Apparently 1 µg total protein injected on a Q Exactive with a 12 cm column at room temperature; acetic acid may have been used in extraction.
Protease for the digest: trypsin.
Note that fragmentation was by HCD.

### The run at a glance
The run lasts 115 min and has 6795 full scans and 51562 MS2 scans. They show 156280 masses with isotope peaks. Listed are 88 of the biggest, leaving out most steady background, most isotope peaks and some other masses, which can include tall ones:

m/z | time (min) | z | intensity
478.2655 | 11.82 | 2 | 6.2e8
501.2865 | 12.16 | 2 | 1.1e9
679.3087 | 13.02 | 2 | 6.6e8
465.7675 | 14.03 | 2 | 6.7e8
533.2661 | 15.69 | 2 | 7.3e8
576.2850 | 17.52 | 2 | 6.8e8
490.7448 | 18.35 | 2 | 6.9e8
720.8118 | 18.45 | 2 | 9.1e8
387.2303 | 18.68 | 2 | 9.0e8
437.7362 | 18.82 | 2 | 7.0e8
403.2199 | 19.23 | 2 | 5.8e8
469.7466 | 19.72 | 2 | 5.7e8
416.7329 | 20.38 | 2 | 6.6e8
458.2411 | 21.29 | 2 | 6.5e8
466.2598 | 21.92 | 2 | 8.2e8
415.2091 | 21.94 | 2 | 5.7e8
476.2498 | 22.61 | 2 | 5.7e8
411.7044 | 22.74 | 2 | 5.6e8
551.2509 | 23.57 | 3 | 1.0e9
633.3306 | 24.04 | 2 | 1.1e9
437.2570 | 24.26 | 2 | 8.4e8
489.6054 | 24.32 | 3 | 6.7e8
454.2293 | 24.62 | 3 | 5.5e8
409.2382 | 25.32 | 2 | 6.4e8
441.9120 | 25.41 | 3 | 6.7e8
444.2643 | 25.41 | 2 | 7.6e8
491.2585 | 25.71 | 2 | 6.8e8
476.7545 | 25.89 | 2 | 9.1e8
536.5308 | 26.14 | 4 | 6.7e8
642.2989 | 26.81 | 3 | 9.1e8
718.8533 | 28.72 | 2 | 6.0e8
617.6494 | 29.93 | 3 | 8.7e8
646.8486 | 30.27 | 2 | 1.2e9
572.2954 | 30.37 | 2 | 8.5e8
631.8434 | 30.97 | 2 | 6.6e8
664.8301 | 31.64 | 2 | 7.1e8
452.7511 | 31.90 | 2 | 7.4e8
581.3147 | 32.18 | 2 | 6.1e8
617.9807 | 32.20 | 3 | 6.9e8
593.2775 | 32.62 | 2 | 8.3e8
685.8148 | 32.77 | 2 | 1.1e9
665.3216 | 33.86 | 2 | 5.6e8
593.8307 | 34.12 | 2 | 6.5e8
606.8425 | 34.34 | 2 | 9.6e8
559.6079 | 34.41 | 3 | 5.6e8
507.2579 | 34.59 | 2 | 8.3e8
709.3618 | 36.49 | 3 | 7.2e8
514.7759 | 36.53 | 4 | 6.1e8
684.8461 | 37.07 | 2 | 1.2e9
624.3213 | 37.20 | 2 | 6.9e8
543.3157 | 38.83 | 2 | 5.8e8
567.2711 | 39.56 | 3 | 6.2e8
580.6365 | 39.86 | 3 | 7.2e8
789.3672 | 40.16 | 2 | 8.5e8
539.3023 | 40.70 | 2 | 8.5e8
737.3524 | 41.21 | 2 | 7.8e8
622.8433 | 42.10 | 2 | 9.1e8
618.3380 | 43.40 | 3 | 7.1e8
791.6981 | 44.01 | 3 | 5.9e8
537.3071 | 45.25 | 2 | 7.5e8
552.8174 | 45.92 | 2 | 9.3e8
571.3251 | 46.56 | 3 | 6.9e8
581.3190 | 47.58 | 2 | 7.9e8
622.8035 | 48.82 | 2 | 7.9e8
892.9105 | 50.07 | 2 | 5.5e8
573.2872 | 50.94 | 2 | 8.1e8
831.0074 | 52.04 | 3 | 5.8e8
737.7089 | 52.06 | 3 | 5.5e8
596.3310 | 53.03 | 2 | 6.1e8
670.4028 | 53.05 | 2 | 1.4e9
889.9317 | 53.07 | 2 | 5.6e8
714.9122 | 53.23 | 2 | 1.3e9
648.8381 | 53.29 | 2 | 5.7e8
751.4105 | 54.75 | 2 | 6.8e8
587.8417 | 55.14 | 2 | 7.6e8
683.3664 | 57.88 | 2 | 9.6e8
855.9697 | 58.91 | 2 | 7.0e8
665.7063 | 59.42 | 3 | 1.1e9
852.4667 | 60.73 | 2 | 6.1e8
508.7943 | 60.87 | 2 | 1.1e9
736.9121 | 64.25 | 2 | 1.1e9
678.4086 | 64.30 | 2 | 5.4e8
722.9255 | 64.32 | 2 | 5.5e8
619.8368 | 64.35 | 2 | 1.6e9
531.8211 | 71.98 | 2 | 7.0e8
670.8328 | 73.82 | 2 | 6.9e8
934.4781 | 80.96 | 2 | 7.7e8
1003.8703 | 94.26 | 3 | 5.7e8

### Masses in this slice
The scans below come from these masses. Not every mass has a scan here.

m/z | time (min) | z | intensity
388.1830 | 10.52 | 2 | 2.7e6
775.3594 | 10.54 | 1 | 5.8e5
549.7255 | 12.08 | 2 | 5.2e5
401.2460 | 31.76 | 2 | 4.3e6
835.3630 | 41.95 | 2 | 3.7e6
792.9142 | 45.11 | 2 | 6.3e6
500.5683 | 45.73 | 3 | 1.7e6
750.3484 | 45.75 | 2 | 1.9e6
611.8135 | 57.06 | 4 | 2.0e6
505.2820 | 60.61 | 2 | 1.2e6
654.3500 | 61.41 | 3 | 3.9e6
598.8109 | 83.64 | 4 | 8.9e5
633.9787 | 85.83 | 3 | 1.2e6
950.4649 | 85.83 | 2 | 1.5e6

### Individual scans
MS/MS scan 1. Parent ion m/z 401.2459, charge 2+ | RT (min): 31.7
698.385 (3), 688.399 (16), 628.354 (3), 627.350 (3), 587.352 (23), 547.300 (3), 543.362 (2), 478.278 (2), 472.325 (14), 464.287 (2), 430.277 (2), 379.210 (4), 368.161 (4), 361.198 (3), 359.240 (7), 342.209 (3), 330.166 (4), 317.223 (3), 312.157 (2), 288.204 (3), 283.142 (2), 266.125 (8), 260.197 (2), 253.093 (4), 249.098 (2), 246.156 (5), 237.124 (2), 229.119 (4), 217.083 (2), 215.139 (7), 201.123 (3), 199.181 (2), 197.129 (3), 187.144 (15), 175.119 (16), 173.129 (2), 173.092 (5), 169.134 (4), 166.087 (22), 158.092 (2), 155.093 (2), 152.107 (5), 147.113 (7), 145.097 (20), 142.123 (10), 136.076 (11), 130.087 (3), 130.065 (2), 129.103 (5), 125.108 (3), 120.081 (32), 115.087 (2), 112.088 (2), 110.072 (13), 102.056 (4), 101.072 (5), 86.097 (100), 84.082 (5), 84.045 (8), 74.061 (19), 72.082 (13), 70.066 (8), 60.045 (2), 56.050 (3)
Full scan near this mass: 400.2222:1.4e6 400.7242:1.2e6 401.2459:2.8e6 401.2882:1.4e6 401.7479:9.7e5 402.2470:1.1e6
Assigned peaks:
mz,ion
175.119,y1 +R
246.156,y2 +A
359.240,y3 +L
472.325,y4 +L
587.352,y5 +D
688.399,y6 +T
215.139,b2 +LT
330.166,b3 +D
158.092,y1-NH3
197.129,b2-H2O
312.157,b3-H2O
187.144,a2
201.123,internal DL-CO
217.083,internal TD
229.119,internal DL
74.061,Imm-T
86.097,Imm-L/I
112.088,Imm-R-NH3
Proposed sequence: LTDLLAR
ID confidence: 99%

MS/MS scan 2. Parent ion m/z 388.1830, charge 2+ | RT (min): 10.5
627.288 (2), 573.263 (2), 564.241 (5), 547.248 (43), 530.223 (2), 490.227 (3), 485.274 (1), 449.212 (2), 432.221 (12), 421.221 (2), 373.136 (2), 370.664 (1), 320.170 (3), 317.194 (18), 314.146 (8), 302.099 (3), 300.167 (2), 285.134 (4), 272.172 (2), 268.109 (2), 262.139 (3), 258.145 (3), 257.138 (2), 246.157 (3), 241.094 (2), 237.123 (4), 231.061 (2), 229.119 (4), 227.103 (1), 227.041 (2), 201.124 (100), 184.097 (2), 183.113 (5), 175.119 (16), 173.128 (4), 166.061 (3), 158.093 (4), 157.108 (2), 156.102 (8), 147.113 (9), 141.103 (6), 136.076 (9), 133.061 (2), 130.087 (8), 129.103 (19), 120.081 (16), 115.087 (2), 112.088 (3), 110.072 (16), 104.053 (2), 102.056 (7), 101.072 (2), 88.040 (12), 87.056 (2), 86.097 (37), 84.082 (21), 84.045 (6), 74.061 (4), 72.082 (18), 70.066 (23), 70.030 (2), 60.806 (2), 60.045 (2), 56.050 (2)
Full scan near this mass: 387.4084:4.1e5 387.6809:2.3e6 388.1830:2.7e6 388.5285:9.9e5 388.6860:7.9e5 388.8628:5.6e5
Assigned peaks:
mz,ion
175.119,y1 +R
246.157,y2 +A
317.194,y3 +A
432.221,y4 +D
547.248,y5 +D
229.119,b2 +DI
157.108,y1-H2O
158.093,y1-NH3
300.167,y3-NH3
530.223,y5-NH3
88.040,a1
201.124,a2
231.061,internal DD
302.099,internal DDA
373.136,internal DDAA
86.097,Imm-L/I
112.088,Imm-R-NH3
Proposed sequence: DIDDAAR
ID confidence: 99%

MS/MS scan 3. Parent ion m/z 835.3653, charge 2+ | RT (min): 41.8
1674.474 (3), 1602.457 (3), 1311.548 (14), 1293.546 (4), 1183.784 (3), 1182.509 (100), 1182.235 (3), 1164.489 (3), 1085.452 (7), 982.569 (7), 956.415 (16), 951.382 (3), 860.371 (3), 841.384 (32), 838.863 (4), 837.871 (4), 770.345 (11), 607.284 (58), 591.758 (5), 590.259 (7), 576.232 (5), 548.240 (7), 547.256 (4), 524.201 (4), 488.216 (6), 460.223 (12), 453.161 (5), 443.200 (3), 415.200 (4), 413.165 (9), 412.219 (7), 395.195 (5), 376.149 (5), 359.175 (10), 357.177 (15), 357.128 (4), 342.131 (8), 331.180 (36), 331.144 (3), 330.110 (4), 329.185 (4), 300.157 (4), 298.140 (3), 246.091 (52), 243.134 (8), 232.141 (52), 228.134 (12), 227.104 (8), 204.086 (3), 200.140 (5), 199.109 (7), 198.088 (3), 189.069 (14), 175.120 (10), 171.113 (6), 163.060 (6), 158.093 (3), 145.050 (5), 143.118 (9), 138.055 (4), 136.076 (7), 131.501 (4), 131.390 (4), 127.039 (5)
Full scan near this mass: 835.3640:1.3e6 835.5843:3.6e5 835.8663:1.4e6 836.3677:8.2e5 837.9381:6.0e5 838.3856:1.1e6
Assigned peaks:
mz,ion
175.120,y1 +R
232.141,y2 +G
607.284,y5 +PYD
770.345,y6 +Y
841.384,y7 +A
956.415,y8 +D
1085.452,y9 +E
1182.509,y10 +P
591.758,y10^2
1311.548,y11 +E
189.069,b2 +MG
246.091,b3 +G
359.175,b4 +L
488.216,b5 +E
158.093,y1-NH3
590.259,y5-NH3
1164.489,y10-H2O
1293.546,y11-H2O
331.180,a4
460.223,a5
143.118,internal GL-CO
171.113,internal GL
199.109,internal EP-CO
227.104,internal EP
228.134,internal GGL
243.134,internal LE
300.157,internal GLE
342.131,internal PED
357.177,internal GGLE
376.149,internal PYD
413.165,internal PEDA
576.232,internal PEDAY
136.076,Imm-Y
Proposed sequence: MGGLEPEDAYPYDGR
ID confidence: 99%

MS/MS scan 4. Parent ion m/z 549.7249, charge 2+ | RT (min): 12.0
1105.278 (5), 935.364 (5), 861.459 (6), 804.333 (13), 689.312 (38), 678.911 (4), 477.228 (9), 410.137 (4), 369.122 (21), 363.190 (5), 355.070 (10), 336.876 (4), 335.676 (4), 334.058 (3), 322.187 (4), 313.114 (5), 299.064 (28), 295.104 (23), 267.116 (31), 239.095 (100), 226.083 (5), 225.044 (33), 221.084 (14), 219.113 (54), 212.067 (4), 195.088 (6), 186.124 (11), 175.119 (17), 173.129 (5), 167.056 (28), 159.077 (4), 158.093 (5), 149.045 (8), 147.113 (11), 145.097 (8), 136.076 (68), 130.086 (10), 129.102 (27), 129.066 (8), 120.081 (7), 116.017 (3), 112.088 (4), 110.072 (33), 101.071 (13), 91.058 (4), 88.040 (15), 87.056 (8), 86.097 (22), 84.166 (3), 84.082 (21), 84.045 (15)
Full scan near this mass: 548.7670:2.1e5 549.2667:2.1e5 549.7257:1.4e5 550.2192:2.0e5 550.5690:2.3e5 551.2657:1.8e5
Assigned peaks:
mz,ion
147.113,y1 +K
363.190,y3 +SE
477.228,y4 +N
689.312,y6 +PD
804.333,y7 +D
935.364,y8 +M
410.137,b3 +YMD
129.102,y1-H2O
130.086,y1-NH3
267.116,a2
84.045,Imm-E-H2O
84.082,Imm-K-NH3
87.056,Imm-N
88.040,Imm-D
136.076,Imm-Y
Proposed sequence: YMDPDNSEK
ID confidence: 95%

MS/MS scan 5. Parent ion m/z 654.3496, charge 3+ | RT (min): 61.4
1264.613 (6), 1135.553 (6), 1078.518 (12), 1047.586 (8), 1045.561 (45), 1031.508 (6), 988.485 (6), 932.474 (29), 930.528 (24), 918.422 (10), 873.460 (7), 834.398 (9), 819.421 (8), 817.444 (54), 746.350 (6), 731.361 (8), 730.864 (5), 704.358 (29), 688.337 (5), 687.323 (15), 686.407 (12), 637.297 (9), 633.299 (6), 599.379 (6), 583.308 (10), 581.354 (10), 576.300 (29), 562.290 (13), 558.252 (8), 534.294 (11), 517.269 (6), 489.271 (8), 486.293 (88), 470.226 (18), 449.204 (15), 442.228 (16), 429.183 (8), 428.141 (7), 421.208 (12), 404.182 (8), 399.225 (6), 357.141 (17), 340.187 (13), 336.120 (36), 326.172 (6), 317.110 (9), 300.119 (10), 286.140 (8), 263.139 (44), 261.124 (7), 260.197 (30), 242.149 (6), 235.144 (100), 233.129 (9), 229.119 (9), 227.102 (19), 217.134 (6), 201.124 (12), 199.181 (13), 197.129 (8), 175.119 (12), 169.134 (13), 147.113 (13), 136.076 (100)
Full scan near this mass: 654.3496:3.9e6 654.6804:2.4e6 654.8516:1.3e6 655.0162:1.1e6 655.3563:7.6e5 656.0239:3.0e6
Assigned peaks:
mz,ion
147.113,y1 +K
260.197,y2 +L
489.271,y4 +ND
576.300,y5 +S
704.358,y6 +Q
817.444,y7 +I
930.528,y8 +I
336.120,b3 +YGD
449.204,b4 +L
562.290,b5 +I
918.422,b9
1031.508,b10 +I
421.208,a4
534.294,a5
286.140,internal GDL
300.119,internal PSD
317.110,internal SND
357.141,internal PSDG
399.225,internal GDLI
470.226,internal PSDGI
583.308,internal PSDGII
136.076,Imm-Y
Proposed sequence: YGDLIPSDGIIIQSNDLK
ID confidence: 99%

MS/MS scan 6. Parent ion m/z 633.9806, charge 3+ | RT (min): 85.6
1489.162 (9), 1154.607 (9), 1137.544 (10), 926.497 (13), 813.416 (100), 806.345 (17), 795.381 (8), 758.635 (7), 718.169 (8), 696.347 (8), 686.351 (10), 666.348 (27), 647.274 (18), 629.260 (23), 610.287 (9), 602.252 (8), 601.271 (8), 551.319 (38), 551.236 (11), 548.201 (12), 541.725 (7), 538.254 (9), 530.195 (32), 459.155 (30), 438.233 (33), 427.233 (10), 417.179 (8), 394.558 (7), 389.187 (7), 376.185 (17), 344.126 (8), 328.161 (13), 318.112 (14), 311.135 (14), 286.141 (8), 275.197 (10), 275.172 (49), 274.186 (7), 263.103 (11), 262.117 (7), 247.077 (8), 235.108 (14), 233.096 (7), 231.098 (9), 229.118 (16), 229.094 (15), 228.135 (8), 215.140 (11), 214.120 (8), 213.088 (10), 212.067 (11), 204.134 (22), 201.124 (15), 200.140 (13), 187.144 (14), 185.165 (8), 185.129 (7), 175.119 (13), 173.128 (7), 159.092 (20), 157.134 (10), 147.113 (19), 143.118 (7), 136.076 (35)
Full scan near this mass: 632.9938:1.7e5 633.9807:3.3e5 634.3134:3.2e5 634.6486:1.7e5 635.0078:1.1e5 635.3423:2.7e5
Assigned peaks:
mz,ion
147.113,y1 +K
204.134,y2 +G
275.172,y3 +A
438.233,y4 +Y
551.319,y5 +L
666.348,y6 +D
813.416,y7 +F
926.497,y8 +I
231.098,b2 +ET
548.201,b5 +MDA
647.274,b6 +V
213.088,b2-H2O
344.126,b3-H2O
459.155,b4-H2O
530.195,b5-H2O
629.260,b6-H2O
200.140,internal NI-CO
201.124,internal DL-CO
214.120,internal VN
228.135,internal NI
229.094,internal NN
229.118,internal DL
233.096,internal TM
235.108,internal YA
247.077,internal MD
263.103,internal FD
286.141,internal DAV
318.112,internal MDA
328.161,internal VNN
376.185,internal IFD
417.179,internal MDAV
427.233,internal VVNN
136.076,Imm-Y
Proposed sequence: ETMDAVVNNIFDLYAGK
ID confidence: 99%

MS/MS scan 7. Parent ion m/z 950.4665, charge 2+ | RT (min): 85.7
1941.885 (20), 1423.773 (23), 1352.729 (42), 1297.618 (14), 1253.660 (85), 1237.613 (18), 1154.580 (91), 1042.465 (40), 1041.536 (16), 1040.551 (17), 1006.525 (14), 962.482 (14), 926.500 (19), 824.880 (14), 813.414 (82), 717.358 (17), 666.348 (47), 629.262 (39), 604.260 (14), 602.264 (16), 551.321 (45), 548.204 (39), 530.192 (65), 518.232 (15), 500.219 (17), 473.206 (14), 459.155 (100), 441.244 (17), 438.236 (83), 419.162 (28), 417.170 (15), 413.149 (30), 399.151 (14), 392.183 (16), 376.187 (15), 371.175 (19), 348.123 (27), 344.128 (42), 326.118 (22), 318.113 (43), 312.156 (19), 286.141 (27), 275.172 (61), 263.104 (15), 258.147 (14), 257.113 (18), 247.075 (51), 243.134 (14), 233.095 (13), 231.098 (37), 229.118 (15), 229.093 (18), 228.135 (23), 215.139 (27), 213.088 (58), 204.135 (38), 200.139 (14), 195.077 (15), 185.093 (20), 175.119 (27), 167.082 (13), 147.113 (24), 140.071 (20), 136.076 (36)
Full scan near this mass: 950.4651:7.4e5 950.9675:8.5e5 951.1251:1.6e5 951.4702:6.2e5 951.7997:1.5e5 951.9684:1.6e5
The same neutral mass as scan 6, in a different charge state and at about the same time. Recurring here: scan 6's y1, y2, y3, y4, y5, y6, y7 and y8.
Assigned peaks:
mz,ion
147.113,y1 +K
204.135,y2 +G
275.172,y3 +A
438.236,y4 +Y
551.321,y5 +L
666.348,y6 +D
813.414,y7 +F
926.500,y8 +I
1040.551,y9 +N
1154.580,y10 +N
1253.660,y11 +V
1352.729,y12 +V
1423.773,y13 +A
231.098,b2 +ET
548.204,b5 +MDA
258.147,y3-NH3
213.088,b2-H2O
344.128,b3-H2O
459.155,b4-H2O
530.192,b5-H2O
629.262,b6-H2O
200.139,internal NI-CO
228.135,internal NI
229.093,internal NN
229.118,internal DL
233.095,internal TM
247.075,internal MD
263.104,internal FD
286.141,internal DAV
318.113,internal MDA
348.123,internal TMD
376.187,internal IFD
392.183,internal DLY
419.162,internal TMDA
441.244,internal VNNI
136.076,Imm-Y
Proposed sequence: ETMDAVVNNIFDLYAGK
ID confidence: 99%

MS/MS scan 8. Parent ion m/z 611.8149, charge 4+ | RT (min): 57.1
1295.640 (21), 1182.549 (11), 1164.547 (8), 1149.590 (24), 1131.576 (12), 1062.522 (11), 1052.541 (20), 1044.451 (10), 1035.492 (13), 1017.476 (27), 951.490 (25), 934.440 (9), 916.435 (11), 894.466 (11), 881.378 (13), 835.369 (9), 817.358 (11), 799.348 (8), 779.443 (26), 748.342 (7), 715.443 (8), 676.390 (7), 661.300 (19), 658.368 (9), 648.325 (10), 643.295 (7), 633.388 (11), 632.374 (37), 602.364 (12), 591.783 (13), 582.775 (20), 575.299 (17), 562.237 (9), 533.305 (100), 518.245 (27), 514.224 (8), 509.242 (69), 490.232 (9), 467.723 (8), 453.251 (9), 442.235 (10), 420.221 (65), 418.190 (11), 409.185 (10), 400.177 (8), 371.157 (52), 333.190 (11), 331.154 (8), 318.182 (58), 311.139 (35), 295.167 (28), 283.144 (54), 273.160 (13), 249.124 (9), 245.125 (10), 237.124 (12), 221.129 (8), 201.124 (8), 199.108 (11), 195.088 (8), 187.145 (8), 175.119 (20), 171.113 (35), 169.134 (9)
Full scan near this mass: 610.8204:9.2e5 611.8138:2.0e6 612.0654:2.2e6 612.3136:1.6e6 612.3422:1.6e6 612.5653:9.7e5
Assigned peaks:
mz,ion
175.119,y1 +R
333.190,y3 +AS
420.221,y4 +S
533.305,y5 +L
632.374,y6 +V
779.443,y7 +F
894.466,y8 +D
951.490,y9 +G
1052.541,y10 +T
1149.590,y11 +P
575.299,y11^2
195.088,b2 +GH
562.237,b5 +EHT
661.300,b6 +V
331.154,b6^2
748.342,b7 +S
835.369,b8 +S
418.190,b8^2
934.440,b9 +V
467.723,b9^2
1035.492,b10 +T
518.245,b10^2
1182.549,b11 +F
591.783,b11^2
1295.640,b12 +L
648.325,b12^2
245.125,y2-NH3
1131.576,y11-H2O
643.295,b6-H2O
817.358,b8-H2O
409.185,b8-H2O^2
916.435,b9-H2O
1017.476,b10-H2O
509.242,b10-H2O^2
1164.547,b11-H2O
582.775,b11-H2O^2
171.113,internal PT-CO
199.108,internal PT
201.124,internal TV
221.129,internal TF-CO
249.124,internal TF
371.157,internal PTGD
Proposed sequence: GHEHTVSSVTFLPTGDFVLSASR
ID confidence: 99%

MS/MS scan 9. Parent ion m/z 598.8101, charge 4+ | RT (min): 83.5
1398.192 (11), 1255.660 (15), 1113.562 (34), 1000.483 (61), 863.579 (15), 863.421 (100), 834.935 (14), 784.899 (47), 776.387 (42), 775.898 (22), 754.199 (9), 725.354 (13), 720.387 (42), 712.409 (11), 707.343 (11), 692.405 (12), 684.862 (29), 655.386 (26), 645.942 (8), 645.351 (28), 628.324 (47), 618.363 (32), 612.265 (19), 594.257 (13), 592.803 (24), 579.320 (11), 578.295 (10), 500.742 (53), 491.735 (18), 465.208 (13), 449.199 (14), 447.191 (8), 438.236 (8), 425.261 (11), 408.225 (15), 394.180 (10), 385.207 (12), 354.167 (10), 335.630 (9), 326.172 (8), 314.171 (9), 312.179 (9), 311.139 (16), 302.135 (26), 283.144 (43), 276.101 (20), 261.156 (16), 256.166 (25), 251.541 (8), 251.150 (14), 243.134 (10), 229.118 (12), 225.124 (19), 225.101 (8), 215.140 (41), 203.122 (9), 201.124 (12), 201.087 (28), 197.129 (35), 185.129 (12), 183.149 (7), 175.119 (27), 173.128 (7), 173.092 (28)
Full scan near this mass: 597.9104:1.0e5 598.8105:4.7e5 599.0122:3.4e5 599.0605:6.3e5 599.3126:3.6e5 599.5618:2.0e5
Assigned peaks:
mz,ion
175.119,y1 +R
312.179,y2 +H
425.261,y3 +I
645.351,y5 +GY
776.387,y6 +M
863.421,y7 +S
1000.483,y8 +H
500.742,y8^2
1113.562,y9 +L
592.803,y10^2 +A
628.324,y11^2 +A
684.862,y12^2 +L
720.387,y13^2 +A
784.899,y14^2 +E
311.139,b2 +FY
612.265,b5 +TAE
725.354,b6 +I
491.735,y8-H2O^2
775.898,y14-H2O^2
394.180,b3-H2O
465.208,b4-H2O
594.257,b5-H2O
707.343,b6-H2O
283.144,a2
173.092,internal TA
185.129,internal AL
201.087,internal AE
201.124,internal VE-CO
215.140,internal EI-CO
225.124,internal EI-H2O
229.118,internal VE
243.134,internal EI
251.150,internal LH
256.166,internal ALA
276.101,internal SMG
302.135,internal TAE
314.171,internal AEI
385.207,internal EALA
Proposed sequence: FYTAEIVEALAALHSMGYIHR
ID confidence: 99%

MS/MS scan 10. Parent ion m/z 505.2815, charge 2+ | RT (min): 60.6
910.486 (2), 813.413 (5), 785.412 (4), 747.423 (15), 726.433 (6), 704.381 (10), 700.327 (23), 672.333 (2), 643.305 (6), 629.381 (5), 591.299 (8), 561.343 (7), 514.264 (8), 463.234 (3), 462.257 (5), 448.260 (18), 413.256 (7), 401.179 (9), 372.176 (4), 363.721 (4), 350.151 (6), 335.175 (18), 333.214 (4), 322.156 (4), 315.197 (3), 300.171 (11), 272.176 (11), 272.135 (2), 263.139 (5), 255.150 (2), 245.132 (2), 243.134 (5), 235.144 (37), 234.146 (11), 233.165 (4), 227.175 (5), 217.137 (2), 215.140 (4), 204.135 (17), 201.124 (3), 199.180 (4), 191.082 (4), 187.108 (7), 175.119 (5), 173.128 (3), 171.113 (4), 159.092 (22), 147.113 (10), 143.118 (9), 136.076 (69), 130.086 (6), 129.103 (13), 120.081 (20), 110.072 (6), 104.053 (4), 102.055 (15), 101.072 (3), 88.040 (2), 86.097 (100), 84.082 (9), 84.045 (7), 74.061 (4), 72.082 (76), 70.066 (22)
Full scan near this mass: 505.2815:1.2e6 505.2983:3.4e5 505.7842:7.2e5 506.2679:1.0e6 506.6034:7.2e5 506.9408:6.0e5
Assigned peaks:
mz,ion
147.113,y1 +K
204.135,y2 +G
335.175,y3 +M
448.260,y4 +L
561.343,y5 +I
747.423,y6 +W
910.486,y7 +Y
263.139,b2 +VY
129.103,y1-H2O
130.086,y1-NH3
187.108,y2-NH3
245.132,b2-H2O
235.144,a2
199.180,internal IL-CO
227.175,internal IL
272.176,internal WI-CO
300.171,internal WI
322.156,internal YW-CO
350.151,internal YW
413.256,internal WIL
463.234,internal YWI
72.082,Imm-V
84.082,Imm-K-NH3
86.097,Imm-L/I
104.053,Imm-M
136.076,Imm-Y
159.092,Imm-W
Proposed sequence: VYWILMGK
ID confidence: 99%

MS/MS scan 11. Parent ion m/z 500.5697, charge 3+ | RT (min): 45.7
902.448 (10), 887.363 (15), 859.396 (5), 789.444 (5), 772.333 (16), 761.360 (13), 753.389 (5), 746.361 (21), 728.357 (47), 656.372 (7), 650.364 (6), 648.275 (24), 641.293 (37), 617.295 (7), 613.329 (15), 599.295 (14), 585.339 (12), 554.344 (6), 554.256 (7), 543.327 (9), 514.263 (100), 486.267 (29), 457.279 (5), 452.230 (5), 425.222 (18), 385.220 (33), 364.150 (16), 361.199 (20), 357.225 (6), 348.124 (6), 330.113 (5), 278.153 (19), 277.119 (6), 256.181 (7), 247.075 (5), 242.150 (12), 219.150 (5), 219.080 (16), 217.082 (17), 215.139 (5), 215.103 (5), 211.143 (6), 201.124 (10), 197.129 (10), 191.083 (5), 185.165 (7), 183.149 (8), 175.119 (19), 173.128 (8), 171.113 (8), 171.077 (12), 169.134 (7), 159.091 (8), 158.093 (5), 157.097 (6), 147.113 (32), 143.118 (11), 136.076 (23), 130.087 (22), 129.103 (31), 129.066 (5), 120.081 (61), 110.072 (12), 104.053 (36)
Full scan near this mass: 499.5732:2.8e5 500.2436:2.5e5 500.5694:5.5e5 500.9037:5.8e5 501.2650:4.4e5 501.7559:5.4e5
Assigned peaks:
mz,ion
147.113,y1 +K
278.153,y2 +M
425.222,y3 +F
554.256,y4 +E
641.293,y5 +S
772.333,y6 +M
887.363,y7 +D
256.181,b2 +RV
385.220,b3 +E
514.263,b4 +E
613.329,b5 +V
728.357,b6 +D
859.396,b7 +M
129.103,y1-H2O
130.087,y1-NH3
357.225,a3
486.267,a4
585.339,a5
191.083,internal MS-CO
215.103,internal VD
217.082,internal SE
219.080,internal MS
247.075,internal DM
277.119,internal EF
330.113,internal MSE-H2O
348.124,internal MSE
364.150,internal SEF
104.053,Imm-M
120.081,Imm-F
Proposed sequence: RVEEVDMSEFMK
ID confidence: 99%

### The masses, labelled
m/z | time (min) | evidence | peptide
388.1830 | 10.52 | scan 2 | DIDDAAR
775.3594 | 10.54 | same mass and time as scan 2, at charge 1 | DIDDAAR
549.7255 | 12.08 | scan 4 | YMDPDNSEK
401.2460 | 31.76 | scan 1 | LTDLLAR
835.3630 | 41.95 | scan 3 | MGGLEPEDAYPYDGR
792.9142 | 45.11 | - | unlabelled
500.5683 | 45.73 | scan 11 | RVEEVDMSEFMK
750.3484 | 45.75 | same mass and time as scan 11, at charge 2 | RVEEVDMSEFMK
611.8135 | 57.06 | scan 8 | GHEHTVSSVTFLPTGDFVLSASR
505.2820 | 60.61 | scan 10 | VYWILMGK
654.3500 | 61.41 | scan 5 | YGDLIPSDGIIIQSNDLK
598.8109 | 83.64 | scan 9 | FYTAEIVEALAALHSMGYIHR
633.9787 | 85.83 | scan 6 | ETMDAVVNNIFDLYAGK
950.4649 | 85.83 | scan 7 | ETMDAVVNNIFDLYAGK